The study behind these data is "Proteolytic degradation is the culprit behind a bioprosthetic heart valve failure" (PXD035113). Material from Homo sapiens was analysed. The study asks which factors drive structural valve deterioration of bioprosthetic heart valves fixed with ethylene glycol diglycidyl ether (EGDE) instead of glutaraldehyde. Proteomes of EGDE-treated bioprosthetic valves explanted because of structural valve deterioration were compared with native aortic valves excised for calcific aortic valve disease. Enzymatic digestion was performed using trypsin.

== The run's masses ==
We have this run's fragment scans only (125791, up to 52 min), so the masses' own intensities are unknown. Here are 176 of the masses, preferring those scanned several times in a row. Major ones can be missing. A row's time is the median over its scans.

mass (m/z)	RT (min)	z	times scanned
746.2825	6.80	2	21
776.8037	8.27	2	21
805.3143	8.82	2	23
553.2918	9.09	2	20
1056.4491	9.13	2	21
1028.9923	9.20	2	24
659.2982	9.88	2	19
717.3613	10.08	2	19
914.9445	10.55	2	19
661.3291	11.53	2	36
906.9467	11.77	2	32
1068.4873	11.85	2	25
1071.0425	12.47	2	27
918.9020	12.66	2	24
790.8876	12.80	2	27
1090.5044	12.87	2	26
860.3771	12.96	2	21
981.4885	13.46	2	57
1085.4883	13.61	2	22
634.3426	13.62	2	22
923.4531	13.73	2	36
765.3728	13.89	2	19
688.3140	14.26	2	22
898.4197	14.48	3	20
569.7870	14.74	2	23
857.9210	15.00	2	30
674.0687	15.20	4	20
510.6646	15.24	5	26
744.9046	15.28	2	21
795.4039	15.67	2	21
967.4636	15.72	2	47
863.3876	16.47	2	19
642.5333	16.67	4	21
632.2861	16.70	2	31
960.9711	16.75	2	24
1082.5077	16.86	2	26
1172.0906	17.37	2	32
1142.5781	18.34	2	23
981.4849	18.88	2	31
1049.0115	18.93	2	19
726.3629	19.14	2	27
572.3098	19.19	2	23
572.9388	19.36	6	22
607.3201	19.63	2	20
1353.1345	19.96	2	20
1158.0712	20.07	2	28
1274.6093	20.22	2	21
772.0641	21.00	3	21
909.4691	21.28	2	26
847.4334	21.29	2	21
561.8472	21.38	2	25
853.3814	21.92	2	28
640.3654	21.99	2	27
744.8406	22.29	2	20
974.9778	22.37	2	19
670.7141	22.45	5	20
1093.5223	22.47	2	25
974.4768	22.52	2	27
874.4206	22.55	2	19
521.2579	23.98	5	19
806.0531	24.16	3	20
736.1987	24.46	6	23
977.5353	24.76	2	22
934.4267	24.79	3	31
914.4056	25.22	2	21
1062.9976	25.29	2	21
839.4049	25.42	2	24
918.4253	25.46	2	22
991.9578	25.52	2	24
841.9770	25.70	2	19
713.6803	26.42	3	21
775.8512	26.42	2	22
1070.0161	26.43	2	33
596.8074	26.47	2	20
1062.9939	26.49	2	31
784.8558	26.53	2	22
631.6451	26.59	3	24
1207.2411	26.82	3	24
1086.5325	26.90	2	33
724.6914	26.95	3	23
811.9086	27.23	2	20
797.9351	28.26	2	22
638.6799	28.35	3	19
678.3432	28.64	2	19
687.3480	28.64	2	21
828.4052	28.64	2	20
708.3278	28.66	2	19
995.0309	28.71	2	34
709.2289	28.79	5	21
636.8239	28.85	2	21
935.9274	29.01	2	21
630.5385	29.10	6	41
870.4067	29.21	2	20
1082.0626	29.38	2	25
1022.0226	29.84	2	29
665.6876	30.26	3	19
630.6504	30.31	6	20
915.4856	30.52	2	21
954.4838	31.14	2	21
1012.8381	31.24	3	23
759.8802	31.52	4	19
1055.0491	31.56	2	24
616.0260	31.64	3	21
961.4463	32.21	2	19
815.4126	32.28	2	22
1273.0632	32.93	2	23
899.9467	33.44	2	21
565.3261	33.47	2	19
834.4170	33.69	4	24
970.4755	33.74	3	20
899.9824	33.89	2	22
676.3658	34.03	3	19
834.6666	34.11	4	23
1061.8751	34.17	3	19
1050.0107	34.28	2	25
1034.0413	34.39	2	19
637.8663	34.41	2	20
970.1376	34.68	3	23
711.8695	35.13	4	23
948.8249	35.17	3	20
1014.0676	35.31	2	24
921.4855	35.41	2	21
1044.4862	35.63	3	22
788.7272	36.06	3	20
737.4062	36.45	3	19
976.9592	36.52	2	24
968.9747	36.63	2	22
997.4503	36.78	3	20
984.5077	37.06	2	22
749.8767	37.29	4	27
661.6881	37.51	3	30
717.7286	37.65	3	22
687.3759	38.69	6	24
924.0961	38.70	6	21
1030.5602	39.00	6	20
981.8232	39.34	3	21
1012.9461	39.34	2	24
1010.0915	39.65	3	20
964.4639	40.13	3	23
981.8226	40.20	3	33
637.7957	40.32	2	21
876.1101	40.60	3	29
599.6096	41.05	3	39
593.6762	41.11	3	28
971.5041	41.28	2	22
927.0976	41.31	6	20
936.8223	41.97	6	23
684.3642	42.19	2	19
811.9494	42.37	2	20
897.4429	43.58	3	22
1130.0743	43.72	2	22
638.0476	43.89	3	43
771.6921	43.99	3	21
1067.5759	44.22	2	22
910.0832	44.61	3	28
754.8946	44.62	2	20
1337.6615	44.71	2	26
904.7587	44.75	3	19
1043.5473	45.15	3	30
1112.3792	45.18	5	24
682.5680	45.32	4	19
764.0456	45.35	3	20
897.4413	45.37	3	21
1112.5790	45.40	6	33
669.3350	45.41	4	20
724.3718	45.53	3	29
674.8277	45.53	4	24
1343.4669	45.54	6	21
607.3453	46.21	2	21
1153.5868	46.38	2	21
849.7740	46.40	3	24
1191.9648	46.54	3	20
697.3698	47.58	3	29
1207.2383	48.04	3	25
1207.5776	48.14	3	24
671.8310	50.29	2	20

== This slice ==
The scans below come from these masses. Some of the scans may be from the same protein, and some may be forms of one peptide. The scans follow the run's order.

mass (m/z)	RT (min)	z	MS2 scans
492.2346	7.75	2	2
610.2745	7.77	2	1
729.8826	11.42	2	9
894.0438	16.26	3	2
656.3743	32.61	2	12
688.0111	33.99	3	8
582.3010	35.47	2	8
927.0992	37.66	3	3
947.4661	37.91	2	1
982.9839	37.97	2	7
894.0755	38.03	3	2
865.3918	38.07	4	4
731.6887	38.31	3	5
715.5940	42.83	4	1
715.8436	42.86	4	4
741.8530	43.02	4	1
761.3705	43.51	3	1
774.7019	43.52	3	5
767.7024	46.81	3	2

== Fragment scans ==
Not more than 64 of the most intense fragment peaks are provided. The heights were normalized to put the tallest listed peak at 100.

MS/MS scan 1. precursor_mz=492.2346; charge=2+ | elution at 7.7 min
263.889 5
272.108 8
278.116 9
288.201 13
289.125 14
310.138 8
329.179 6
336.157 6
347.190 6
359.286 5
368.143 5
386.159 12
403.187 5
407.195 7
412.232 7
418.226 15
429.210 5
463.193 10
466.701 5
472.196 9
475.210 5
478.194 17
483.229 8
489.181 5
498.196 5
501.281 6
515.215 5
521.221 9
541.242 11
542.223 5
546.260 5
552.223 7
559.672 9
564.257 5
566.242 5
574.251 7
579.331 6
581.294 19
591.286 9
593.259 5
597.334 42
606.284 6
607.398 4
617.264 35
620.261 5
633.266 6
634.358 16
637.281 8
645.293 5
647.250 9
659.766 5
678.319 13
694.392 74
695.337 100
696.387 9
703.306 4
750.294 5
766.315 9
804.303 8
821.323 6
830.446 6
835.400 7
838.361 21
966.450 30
Peak assignments: {"347.19": "y3", "418.23": "y4", "581.29": "y5", "695.34": "y6", "566.24": "b4", "637.28": "b5", "766.32": "b6", "329.18": "y3-H2O", "564.26": "y5-NH3", "678.32": "y6-NH3", "272.11": "b2-NH3", "620.26": "b5-NH3", "310.14": "b5-H2O 2+", "483.23": "precursor-H2O 2+", "478.19": "internal NYAE"}
Hits:
1. C[Carbamidomethyl]KNYAEAK: 98%
Protein: Albumin (ALB, P02768)

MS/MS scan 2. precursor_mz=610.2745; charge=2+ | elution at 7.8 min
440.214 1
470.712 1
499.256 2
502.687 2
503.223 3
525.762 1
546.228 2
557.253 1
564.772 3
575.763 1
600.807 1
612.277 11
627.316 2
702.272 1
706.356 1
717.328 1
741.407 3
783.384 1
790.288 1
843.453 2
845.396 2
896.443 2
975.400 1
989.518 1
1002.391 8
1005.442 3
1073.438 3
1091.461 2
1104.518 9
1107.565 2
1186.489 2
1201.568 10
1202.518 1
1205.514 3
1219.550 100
Peak assignments: {"440.21": "y4", "717.33": "y6", "845.40": "y7", "1005.44": "y8", "1104.52": "y9", "503.22": "b4", "1002.39": "b8", "1073.44": "b9"}
Hits:
1. DVC[Carbamidomethyl]KNYAEAK with a sodium ion in place of a proton (+21.982 Da); the site is not settled: 90%
Protein: Albumin (ALB, P02768)

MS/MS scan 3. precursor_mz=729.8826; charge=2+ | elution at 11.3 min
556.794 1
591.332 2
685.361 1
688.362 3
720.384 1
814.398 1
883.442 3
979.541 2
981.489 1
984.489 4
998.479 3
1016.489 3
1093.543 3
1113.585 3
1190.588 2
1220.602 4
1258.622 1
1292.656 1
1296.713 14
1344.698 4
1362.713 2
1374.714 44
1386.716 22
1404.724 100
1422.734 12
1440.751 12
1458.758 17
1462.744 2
Peak assignments: {"591.33": "y5", "720.38": "y6", "883.44": "y7", "984.49": "y8", "1458.76": "precursor"}
Hits:
1. LAK[Hex]TYETTLEK: 30%
2. another sequence or form: 70%
Protein: Albumin (ALB, P02768), if the peptide is right

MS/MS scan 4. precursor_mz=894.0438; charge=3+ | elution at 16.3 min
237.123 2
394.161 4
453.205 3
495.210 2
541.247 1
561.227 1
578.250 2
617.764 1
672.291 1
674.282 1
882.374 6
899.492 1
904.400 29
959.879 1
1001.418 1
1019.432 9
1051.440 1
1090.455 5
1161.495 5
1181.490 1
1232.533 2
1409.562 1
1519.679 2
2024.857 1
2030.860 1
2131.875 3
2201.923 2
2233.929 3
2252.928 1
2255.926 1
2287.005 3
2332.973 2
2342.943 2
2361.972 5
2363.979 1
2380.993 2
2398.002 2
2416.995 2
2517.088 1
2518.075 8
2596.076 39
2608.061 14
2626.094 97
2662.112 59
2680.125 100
Peak assignments: {"541.25": "y4", "904.40": "y7", "1019.43": "y8", "1090.46": "y9", "1161.50": "y10", "1232.53": "y11", "2287.01": "y18", "394.16": "b3", "495.21": "b4", "1001.42": "y8-H2O", "2398.00": "y19-H2O", "578.25": "b5-H2O", "237.12": "a2", "2680.13": "precursor"}
Hits:
1. TYETTLEK[Hex]C[Carbamidomethyl]C[Carbamidomethyl]AAADPHEC[Carbamidomethyl]YAK: 40%
2. another sequence or form: 60%
Protein: Albumin (ALB, P02768), if the peptide is right

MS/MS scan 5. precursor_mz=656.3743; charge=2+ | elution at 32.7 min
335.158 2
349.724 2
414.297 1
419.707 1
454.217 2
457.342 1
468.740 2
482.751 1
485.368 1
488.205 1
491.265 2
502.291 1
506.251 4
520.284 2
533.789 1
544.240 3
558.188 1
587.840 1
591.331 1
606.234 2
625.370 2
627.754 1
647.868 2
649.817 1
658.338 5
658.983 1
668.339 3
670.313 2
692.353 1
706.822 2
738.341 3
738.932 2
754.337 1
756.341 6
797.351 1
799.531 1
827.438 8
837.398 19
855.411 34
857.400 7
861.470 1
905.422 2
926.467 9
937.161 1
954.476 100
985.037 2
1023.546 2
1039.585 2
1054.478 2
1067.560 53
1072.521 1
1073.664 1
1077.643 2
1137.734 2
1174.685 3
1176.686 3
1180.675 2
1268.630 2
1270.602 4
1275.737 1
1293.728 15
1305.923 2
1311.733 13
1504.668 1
Peak assignments: {"457.34": "y4", "506.25": "b4", "335.16": "b5 2+", "756.34": "b6", "855.41": "b7", "954.48": "b8", "1067.56": "b9", "837.40": "b7-H2O", "468.74": "b8-H2O 2+", "1311.73": "precursor"}
Hits:
1. RHPDYSVVLLL: 99%
Protein: Albumin (ALB, P02768)

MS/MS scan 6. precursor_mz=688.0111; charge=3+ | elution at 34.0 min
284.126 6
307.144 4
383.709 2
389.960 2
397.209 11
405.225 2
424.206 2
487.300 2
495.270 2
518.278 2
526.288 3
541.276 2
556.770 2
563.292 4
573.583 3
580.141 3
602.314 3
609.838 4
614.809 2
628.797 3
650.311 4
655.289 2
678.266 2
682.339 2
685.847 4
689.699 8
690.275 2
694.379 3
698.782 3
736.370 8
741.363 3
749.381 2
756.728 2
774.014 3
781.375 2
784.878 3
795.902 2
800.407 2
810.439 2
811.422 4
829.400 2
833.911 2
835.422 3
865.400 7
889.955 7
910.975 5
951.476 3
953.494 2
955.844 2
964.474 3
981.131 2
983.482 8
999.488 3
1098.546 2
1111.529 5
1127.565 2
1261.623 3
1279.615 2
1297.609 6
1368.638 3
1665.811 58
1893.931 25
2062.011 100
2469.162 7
Peak assignments: {"307.14": "y2", "736.37": "y6", "865.40": "y7", "964.47": "y8", "1111.53": "y9", "1297.61": "y11", "1368.64": "y12", "741.36": "y13 2+", "784.88": "y14 2+", "1665.81": "y15", "889.96": "y16 2+", "1893.93": "y17", "284.13": "b3", "397.21": "b4", "694.38": "b7", "951.48": "b10", "1098.55": "b11", "424.21": "y7-H2O 2+", "1279.62": "y11-H2O", "563.29": "b6-H2O", "682.34": "precursor-NH3 3+", "2062.01": "precursor"}
Hits:
1. PADLPSLAADFVESKDVC[Carbamidomethyl]K: 99%
Protein: Albumin (ALB, P02768)

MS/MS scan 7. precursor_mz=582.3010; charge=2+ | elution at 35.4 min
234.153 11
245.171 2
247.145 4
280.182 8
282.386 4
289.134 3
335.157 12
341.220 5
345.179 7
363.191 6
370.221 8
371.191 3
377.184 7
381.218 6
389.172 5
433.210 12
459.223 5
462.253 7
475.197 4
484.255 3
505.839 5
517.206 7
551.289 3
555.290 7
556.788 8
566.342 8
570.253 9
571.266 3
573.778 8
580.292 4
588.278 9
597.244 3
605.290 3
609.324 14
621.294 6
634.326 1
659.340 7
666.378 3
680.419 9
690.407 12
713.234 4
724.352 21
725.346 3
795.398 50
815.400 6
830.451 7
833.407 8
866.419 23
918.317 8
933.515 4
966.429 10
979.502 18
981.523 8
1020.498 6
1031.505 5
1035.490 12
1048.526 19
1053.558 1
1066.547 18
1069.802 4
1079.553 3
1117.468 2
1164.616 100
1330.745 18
Peak assignments: {"363.19": "y3", "462.25": "y4", "609.32": "y5", "724.35": "y6", "795.40": "y7", "866.42": "y8", "979.50": "y9", "1066.55": "y10", "345.18": "y3-H2O", "1048.53": "y10-H2O", "573.78": "precursor-NH3 2+", "371.19": "internal LAAD", "433.21": "internal ADFV"}
Hits:
1. PSLAADFVESK: 99%
Protein: Albumin (ALB, P02768)

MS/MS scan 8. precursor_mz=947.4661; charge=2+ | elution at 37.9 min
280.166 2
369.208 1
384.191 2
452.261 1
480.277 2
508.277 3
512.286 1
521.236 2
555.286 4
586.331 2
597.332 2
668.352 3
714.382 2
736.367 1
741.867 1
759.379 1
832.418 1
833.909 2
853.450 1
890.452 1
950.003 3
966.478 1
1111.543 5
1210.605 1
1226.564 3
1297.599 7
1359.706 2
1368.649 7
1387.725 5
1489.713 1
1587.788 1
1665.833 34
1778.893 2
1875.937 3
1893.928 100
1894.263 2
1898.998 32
Relative to scan 6, the neutral mass is about 168.09 Da lighter. The peaks in common include that scan's y6, y9, y11, y12 and y15.
Peak assignments: {"521.24": "y4", "736.37": "y6", "1111.54": "y9", "1226.56": "y10", "1297.60": "y11", "1368.65": "y12", "1665.83": "y15", "1778.89": "y16", "597.33": "b6", "668.35": "b7", "1587.79": "b15", "508.28": "b5-H2O", "1893.93": "precursor"}
Hits:
1. DLPSLAADFVESKDVC[Carbamidomethyl]K: 99%
Protein: Albumin (ALB, P02768)

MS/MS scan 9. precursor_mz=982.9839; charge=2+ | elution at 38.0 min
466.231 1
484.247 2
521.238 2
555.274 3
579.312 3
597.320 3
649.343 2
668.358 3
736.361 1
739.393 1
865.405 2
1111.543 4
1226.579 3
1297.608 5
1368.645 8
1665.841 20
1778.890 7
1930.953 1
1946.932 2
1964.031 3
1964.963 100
Relative to scan 8, the neutral mass is about 71.04 Da heavier. The peaks in common include scan 8's y4, y6, y9, y10, y11, y12, y15 and y16. Moved by the same mass: that scan's b6 to 668.36 (b7 here), b7 to 739.39 (b8 here).
Peak assignments: {"521.24": "y4", "649.34": "y5", "736.36": "y6", "865.41": "y7", "1111.54": "y9", "1226.58": "y10", "1297.61": "y11", "1368.65": "y12", "1665.84": "y15", "1778.89": "y16", "484.25": "b5", "597.32": "b6", "668.36": "b7", "739.39": "b8", "466.23": "b5-H2O", "579.31": "b6-H2O", "1964.96": "precursor", "555.27": "internal PSLAAD"}
Hits:
1. ADLPSLAADFVESKDVC[Carbamidomethyl]K: 99%
Protein: Albumin (ALB, P02768)

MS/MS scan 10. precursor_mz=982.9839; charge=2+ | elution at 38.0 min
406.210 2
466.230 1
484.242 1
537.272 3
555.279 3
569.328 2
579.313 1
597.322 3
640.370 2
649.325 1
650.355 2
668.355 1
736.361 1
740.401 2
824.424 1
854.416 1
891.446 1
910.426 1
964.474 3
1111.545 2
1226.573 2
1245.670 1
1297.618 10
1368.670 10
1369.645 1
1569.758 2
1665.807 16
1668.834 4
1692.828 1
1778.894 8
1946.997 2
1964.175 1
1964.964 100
The same precursor as scan 9 and at about the same time. Recurring here: that scan's b7, y6, y9, y10, y11, y12, y15 and y16.
Peak assignments: {"406.21": "y3", "649.33": "y5", "736.36": "y6", "964.47": "y8", "1111.55": "y9", "1226.57": "y10", "1297.62": "y11", "1368.67": "y12", "1665.81": "y15", "1778.89": "y16", "484.24": "b5", "597.32": "b6", "668.36": "b7", "854.42": "b9", "466.23": "b5-H2O", "579.31": "b6-H2O", "650.36": "b7-H2O", "569.33": "a6", "1964.96": "precursor", "555.28": "internal PSLAAD"}
Hits:
1. ADLPSLAADFVESKDVC[Carbamidomethyl]K: 99%
Protein: Albumin (ALB, P02768)

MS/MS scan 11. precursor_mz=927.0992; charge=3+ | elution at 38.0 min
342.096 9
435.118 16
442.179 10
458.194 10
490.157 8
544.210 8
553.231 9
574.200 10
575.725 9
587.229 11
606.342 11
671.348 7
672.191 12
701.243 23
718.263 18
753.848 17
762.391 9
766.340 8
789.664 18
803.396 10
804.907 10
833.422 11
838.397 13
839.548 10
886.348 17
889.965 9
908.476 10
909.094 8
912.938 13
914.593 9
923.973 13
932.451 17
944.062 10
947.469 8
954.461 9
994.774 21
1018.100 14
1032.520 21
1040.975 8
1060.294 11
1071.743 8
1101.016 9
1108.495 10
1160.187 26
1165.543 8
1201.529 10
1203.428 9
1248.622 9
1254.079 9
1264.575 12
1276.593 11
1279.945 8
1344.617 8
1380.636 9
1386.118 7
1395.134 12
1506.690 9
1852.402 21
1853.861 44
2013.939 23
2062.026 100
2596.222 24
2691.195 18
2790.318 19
Peak assignments: {"833.42": "y15 2+", "889.97": "y16 2+", "947.47": "y17 2+", "2062.03": "y19", "458.19": "b4", "587.23": "b5", "718.26": "b6", "886.35": "b8", "701.24": "b6-NH3"}
Hits:
1. VENDEMPADLPSLAADFVESKDVC[Carbamidomethyl]K: 80%
2. another sequence or form: 20%
Protein: Albumin (ALB, P02768), if the peptide is right

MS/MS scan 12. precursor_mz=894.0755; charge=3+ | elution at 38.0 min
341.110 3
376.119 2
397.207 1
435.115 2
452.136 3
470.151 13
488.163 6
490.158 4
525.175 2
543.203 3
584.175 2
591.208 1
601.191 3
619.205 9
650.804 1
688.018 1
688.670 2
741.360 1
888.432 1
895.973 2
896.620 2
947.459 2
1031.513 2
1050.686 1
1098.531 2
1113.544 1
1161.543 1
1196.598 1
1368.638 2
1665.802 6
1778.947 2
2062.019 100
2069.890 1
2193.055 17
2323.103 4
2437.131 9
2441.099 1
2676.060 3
Compared with scan 6, this peptide measures about 618.19 Da heavier. Shared peaks include that scan's y12, y13 2+ and y15.
Peak assignments: {"1368.64": "y12", "741.36": "y13 2+", "1665.80": "y15", "947.46": "y17 2+", "2062.02": "y19", "1031.51": "y19 2+", "2193.06": "y20", "1161.54": "y21 2+", "2437.13": "y22", "488.16": "b4", "619.21": "b5", "341.11": "b3-H2O", "470.15": "b4-H2O", "601.19": "b5-H2O", "591.21": "a5", "376.12": "internal DEM", "397.21": "internal PADL", "490.16": "internal NDEM"}
Hits:
1. ENDEMPADLPSLAADFVESKDVC[Carbamidomethyl]K: 90%
Protein: Albumin (ALB, P02768)

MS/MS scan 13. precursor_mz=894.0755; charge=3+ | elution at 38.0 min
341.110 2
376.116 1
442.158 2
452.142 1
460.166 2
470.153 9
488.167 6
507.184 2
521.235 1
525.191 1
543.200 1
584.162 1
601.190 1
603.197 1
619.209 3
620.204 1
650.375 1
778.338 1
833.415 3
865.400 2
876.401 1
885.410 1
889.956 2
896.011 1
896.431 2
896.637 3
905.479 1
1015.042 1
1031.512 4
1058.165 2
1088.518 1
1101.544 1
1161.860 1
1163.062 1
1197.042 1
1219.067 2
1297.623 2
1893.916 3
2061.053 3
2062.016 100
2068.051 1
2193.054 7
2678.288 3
The same precursor as scan 12 and at about the same time. Recurring here: scan 12's b4, b5, y19, y19 2+ and y20.
Peak assignments: {"521.24": "y4", "865.40": "y7", "1297.62": "y11", "833.42": "y15 2+", "889.96": "y16 2+", "1893.92": "y17", "2062.02": "y19", "1031.51": "y19 2+", "2193.05": "y20", "1219.07": "y22 2+", "488.17": "b4", "619.21": "b5", "1088.52": "y20-NH3 2+", "341.11": "b3-H2O", "470.15": "b4-H2O", "601.19": "b5-H2O", "460.17": "a4", "376.12": "internal DEM"}
Hits:
1. ENDEMPADLPSLAADFVESKDVC[Carbamidomethyl]K: 90%
Protein: Albumin (ALB, P02768)

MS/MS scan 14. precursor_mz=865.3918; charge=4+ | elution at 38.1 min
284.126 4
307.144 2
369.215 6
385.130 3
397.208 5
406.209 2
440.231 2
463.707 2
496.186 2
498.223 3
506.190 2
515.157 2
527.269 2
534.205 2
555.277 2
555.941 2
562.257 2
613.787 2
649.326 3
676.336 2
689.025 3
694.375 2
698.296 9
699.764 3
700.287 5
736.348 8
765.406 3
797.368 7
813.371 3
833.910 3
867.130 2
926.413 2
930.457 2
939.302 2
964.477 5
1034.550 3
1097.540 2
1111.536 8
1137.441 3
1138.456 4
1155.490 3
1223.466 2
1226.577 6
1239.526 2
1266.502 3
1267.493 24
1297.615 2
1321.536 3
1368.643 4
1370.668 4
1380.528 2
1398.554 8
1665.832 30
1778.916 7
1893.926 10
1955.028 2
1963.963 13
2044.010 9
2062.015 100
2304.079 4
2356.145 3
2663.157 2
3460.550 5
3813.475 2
Against scan 12, this peptide measures about 778.33 Da heavier. The peaks in common include scan 12's y12, y15 and y19. Moved by the same mass: that scan's b4 to 1266.50 (b11 here).
Peak assignments: {"307.14": "y2", "406.21": "y3", "649.33": "y5", "964.48": "y8", "1111.54": "y9", "1226.58": "y10", "613.79": "y10 2+", "1297.62": "y11", "1368.64": "y12", "1665.83": "y15", "555.94": "y15 3+", "1778.92": "y16", "1893.93": "y17", "2062.02": "y19", "2304.08": "y21", "385.13": "b3", "698.30": "b6", "797.37": "b7", "926.41": "b8", "463.71": "b8 2+", "1155.49": "b10", "1266.50": "b11", "2044.01": "y19-H2O", "1137.44": "b10-H2O", "1138.46": "b10-NH3", "1380.53": "b12-NH3", "1239.53": "b23-NH3 2+", "284.13": "internal PAD", "369.22": "internal PSLA", "397.21": "internal PADL", "555.28": "internal PSLAAD"}
Hits:
1. SHC[Carbamidomethyl]IAEVENDE[Dehydrated]MPADLPSLAADFVESKDVC[Carbamidomethyl]K: 80%
2. SHC[Carbamidomethyl]IAEVEND[Dehydrated]EMPADLPSLAADFVESKDVC[Carbamidomethyl]K: 5%
3. another sequence or form: 15%
Same sequence; the site is what is uncertain.
Protein: Albumin (ALB, P02768)

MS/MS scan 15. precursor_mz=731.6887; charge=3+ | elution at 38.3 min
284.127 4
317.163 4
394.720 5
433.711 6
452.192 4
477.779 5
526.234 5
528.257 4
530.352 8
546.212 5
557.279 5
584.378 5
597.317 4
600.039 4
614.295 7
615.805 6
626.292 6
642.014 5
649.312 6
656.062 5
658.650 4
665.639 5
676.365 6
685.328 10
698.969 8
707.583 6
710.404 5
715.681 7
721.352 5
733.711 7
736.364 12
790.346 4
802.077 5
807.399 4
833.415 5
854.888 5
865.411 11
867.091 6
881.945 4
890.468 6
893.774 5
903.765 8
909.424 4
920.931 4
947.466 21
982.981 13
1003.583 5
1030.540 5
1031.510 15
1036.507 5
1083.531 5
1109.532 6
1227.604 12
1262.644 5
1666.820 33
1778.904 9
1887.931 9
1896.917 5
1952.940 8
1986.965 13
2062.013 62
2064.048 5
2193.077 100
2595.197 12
Against scan 9, this peptide measures about 228.09 Da heavier. The peaks in common include scan 9's y6, y7 and y16.
Peak assignments: {"736.36": "y6", "865.41": "y7", "649.31": "y11 2+", "833.42": "y15 2+", "1778.90": "y16", "947.47": "y17 2+", "982.98": "y18 2+", "2062.01": "y19", "1031.51": "y19 2+", "528.26": "b5", "807.40": "b8-H2O", "284.13": "internal PAD"}
Hits:
1. MPADLPSLAADFVESKDVC[Carbamidomethyl]K: 90%
Protein: Albumin (ALB, P02768)

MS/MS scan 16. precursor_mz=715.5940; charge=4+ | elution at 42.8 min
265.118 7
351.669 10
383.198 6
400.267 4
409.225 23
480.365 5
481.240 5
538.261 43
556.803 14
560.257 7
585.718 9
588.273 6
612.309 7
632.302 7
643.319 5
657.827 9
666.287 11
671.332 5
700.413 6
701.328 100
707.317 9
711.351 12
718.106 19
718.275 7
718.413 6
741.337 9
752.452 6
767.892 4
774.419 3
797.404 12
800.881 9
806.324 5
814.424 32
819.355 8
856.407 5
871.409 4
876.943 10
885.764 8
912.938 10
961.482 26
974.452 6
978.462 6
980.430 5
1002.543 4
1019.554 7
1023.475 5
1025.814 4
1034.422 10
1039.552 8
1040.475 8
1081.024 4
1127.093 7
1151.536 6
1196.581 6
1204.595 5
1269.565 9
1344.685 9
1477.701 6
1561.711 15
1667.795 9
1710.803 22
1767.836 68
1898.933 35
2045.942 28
Peak assignments: {"409.23": "y3", "538.26": "y4", "701.33": "y5", "814.42": "y6", "961.48": "y7", "481.24": "y7 2+", "560.26": "b4", "1710.80": "b14", "1767.84": "b15", "2045.94": "b17", "1023.48": "b17 2+", "819.36": "b6-H2O"}
Hits:
1. [Carbamidomethyl]-DVC[Carbamidomethyl]KNYAEAKDVFLGMFLYEYAR: 15%
2. DVC[Carbamidomethyl]KNYAEAK[Carbamidomethyl]DVFLGMFLYEYAR: 10%
3. DVC[Carbamidomethyl]KNYAEAKD[Carbamidomethyl]VFLGMFLYEYAR: 5%
4. another sequence or form: 70%
Same sequence; the site is what is uncertain.
Protein: Albumin (ALB, P02768), if the peptide is right

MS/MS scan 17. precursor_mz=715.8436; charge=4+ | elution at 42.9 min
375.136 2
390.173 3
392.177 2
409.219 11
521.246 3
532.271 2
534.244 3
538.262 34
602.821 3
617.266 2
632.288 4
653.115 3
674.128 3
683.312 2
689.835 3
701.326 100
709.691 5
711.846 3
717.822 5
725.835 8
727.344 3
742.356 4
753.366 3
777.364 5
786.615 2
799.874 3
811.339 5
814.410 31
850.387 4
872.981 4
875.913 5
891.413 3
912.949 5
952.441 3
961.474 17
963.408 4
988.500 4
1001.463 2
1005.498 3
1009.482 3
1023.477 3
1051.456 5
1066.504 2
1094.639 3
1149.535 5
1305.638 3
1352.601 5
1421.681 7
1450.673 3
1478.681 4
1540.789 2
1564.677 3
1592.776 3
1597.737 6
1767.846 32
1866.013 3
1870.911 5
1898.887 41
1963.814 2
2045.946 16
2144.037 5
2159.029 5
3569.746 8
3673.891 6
Peak assignments: {"409.22": "y3", "538.26": "y4", "701.33": "y5", "814.41": "y6", "961.47": "y7", "1149.54": "y9", "1005.50": "y16 2+", "375.14": "b3", "617.27": "b5", "1051.46": "b9", "1352.60": "b11", "799.87": "b13 2+", "683.31": "y5-H2O", "717.82": "b12-NH3 2+", "875.91": "b15-H2O 2+"}
Hits:
1. DVC[Carbamidomethyl]KNYAEAK[Carboxymethyl]DVFLGMFLYEYAR: 35%
2. another sequence or form: 65%
Protein: Albumin (ALB, P02768), if the peptide is right

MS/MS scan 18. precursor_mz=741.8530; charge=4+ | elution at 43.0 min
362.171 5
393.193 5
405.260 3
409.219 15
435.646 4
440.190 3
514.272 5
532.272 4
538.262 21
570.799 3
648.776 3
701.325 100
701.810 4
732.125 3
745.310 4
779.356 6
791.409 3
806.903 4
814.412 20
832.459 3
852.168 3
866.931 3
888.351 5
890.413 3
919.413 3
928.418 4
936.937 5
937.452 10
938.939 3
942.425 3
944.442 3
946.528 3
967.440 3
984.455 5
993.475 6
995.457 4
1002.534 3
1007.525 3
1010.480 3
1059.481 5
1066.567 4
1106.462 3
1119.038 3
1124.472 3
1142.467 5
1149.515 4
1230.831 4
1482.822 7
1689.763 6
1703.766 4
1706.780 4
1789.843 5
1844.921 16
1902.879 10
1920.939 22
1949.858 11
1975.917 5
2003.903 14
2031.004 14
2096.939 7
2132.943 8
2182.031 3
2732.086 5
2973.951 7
Peak assignments: {"409.22": "y3", "538.26": "y4", "701.33": "y5", "814.41": "y6", "1142.47": "b8", "936.94": "b15 2+", "2003.90": "b16", "944.44": "y7-NH3", "928.42": "b15-NH3 2+", "1975.92": "a16", "362.17": "internal DVF"}
Hits:
1. DVC[Carbamidomethyl]K[Hex]NYAEAKDVFLGMFLYEYAR: 35%
2. another sequence or form: 65%
Protein: Albumin (ALB, P02768), if the peptide is right

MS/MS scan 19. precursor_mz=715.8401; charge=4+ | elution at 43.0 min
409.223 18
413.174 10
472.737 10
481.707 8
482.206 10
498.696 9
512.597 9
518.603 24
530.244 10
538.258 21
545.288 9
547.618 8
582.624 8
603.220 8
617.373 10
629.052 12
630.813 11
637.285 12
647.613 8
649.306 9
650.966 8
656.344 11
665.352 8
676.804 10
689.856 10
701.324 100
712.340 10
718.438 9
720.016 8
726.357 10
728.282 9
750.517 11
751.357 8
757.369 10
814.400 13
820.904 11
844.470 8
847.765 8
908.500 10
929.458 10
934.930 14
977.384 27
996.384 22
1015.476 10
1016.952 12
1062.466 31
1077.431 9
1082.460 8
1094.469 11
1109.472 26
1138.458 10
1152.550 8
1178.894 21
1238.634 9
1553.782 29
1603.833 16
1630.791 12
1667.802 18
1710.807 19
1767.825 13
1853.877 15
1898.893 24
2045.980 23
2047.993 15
Peak assignments: {"409.22": "y3", "538.26": "y4", "701.32": "y5", "814.40": "y6", "1109.47": "b9", "676.80": "b11 2+", "472.74": "y7-NH3 2+"}
Hits:
1. DVC[Carbamidomethyl]K[Carboxymethyl]NYAEAKDVFLGMFLYEYAR: 25%
2. DVC[Carbamidomethyl]KNYAEAK[Carboxymethyl]DVFLGMFLYEYAR: 5%
3. another sequence or form: 70%
Same sequence; the site is what is uncertain.
Protein: Albumin (ALB, P02768), if the peptide is right

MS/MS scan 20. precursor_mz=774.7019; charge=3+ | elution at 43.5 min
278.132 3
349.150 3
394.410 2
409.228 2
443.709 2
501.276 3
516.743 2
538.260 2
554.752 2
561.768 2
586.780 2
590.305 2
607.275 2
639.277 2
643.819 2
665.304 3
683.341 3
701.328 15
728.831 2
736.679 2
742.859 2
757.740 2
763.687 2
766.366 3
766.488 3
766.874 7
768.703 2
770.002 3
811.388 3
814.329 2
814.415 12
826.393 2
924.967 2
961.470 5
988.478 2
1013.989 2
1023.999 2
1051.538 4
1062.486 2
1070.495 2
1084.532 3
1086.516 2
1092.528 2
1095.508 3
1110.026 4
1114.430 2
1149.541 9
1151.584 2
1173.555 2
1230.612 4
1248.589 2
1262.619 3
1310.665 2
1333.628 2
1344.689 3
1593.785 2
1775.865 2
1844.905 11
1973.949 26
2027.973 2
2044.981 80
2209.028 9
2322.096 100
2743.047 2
Peak assignments: {"538.26": "y4", "701.33": "y5", "814.42": "y6", "961.47": "y7", "1092.53": "y8", "1149.54": "y9", "1262.62": "y10", "1844.91": "y15", "1973.95": "y16", "2044.98": "y17", "349.15": "b3", "814.33": "b7", "1173.56": "b10", "811.39": "b14 2+", "2027.97": "y17-NH3", "1013.99": "y17-H2O 2+", "1095.51": "y18-H2O 2+", "607.28": "b11-NH3 2+", "768.70": "precursor-H2O 3+", "2322.10": "precursor"}
Hits:
1. NYAEAKDVFLGMFLYEYAR with a sodium ion in place of a proton (+21.982 Da) (unlocalised): 90%
Protein: Albumin (ALB, P02768)

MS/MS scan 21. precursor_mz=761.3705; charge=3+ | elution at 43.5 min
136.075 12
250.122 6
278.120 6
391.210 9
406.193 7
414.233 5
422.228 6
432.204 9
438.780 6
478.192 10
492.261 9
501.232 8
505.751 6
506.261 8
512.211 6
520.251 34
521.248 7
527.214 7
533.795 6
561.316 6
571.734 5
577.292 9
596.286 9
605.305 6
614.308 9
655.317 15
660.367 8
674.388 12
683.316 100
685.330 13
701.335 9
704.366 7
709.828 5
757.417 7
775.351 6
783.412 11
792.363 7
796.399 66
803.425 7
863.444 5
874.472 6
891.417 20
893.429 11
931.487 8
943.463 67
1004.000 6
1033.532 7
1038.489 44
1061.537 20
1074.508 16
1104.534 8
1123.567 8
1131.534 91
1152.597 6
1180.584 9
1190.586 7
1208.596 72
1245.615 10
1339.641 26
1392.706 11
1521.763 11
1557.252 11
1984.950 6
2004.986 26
Peak assignments: {"520.25": "y4", "683.32": "y5", "796.40": "y6", "943.46": "y7", "1074.51": "y8", "1131.53": "y9", "2004.99": "y17", "478.19": "b4", "891.42": "b8", "1038.49": "b9", "1208.60": "b11", "1339.64": "b12", "391.21": "y3-H2O", "1190.59": "b11-H2O", "596.29": "b11-NH3 2+", "250.12": "a2", "414.23": "internal AKDV", "136.08": "imm(Y)"}
Hits:
1. NYAEAKDVFLGMFLYE[Dehydrated]YAR: 50%
2. another sequence or form: 50%
Protein: Albumin (ALB, P02768), if the peptide is right

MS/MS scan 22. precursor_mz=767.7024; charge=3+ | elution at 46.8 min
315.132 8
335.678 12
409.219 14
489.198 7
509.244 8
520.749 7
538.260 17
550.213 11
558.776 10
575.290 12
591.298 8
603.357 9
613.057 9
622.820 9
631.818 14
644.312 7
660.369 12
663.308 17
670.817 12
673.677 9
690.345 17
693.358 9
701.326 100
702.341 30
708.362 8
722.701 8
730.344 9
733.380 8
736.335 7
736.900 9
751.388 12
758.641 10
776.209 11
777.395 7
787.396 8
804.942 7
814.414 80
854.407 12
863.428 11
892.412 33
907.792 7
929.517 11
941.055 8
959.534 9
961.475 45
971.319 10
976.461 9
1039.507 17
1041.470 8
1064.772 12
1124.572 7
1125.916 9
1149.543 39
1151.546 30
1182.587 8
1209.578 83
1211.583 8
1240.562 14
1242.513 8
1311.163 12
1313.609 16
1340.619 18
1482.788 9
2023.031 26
Relative to scan 20, this peptide measures about 21.00 Da lighter. The peaks in common include that scan's y4, y5, y6, y7 and y9.
Peak assignments: {"409.22": "y3", "538.26": "y4", "701.33": "y5", "814.41": "y6", "961.48": "y7", "1149.54": "y9", "631.82": "y10 2+", "2023.03": "y17", "550.21": "b5", "892.41": "b8", "1209.58": "b11", "1340.62": "b12", "670.82": "b12 2+", "622.82": "y10-H2O 2+"}
Hits:
1. N[Deamidated]YAEAKDVFLGMFLYEYAR: 98%
Protein: Albumin (ALB, P02768)

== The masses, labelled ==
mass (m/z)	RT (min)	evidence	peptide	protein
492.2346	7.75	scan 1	C[Carbamidomethyl]KNYAEAK	ALB
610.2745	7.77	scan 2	DVC[Carbamidomethyl]KNYAEAK plus a sodium ion in place of a proton (+21.982 Da), site not determined	ALB
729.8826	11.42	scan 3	LAK[Hex]TYETTLEK (only a guess)	ALB, if the peptide is right
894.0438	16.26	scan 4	TYETTLEK[Hex]C[Carbamidomethyl]C[Carbamidomethyl]AAADPHEC[Carbamidomethyl]YAK (only a guess)	ALB, if the peptide is right
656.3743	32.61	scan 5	RHPDYSVVLLL	ALB
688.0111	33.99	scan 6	PADLPSLAADFVESKDVC[Carbamidomethyl]K	ALB
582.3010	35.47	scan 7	PSLAADFVESK	ALB
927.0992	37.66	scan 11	VENDEMPADLPSLAADFVESKDVC[Carbamidomethyl]K (uncertain)	ALB, if the peptide is right
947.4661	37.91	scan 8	DLPSLAADFVESKDVC[Carbamidomethyl]K	ALB
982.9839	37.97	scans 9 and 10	ADLPSLAADFVESKDVC[Carbamidomethyl]K	ALB
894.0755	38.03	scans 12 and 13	ENDEMPADLPSLAADFVESKDVC[Carbamidomethyl]K	ALB
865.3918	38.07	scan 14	SHC[Carbamidomethyl]IAEVENDE[Dehydrated]MPADLPSLAADFVESKDVC[Carbamidomethyl]K (site uncertain)	ALB
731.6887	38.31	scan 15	MPADLPSLAADFVESKDVC[Carbamidomethyl]K	ALB
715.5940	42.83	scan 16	[Carbamidomethyl]-DVC[Carbamidomethyl]KNYAEAKDVFLGMFLYEYAR (only a guess)	ALB, if the peptide is right
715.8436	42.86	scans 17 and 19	DVC[Carbamidomethyl]KNYAEAK[Carboxymethyl]DVFLGMFLYEYAR (only a guess)	ALB, if the peptide is right
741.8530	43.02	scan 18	DVC[Carbamidomethyl]K[Hex]NYAEAKDVFLGMFLYEYAR (only a guess)	ALB, if the peptide is right
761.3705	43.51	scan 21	NYAEAKDVFLGMFLYE[Dehydrated]YAR (uncertain)	ALB, if the peptide is right
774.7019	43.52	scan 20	NYAEAKDVFLGMFLYEYAR and a sodium ion in place of a proton (+21.982 Da), position not fixed by the fragments	ALB
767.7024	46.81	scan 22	N[Deamidated]YAEAKDVFLGMFLYEYAR	ALB

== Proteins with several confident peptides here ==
- Scans 1, 2, 5, 6, 7, 8, 9, 10, 12, 13, 14, 15, 20 and 22: 11 peptides of Albumin (ALB, P02768). These scans cover residues 311-371 of its 609 residues. Scans 3, 4, 11, 16, 17, 18, 19 and 21 may belong here too.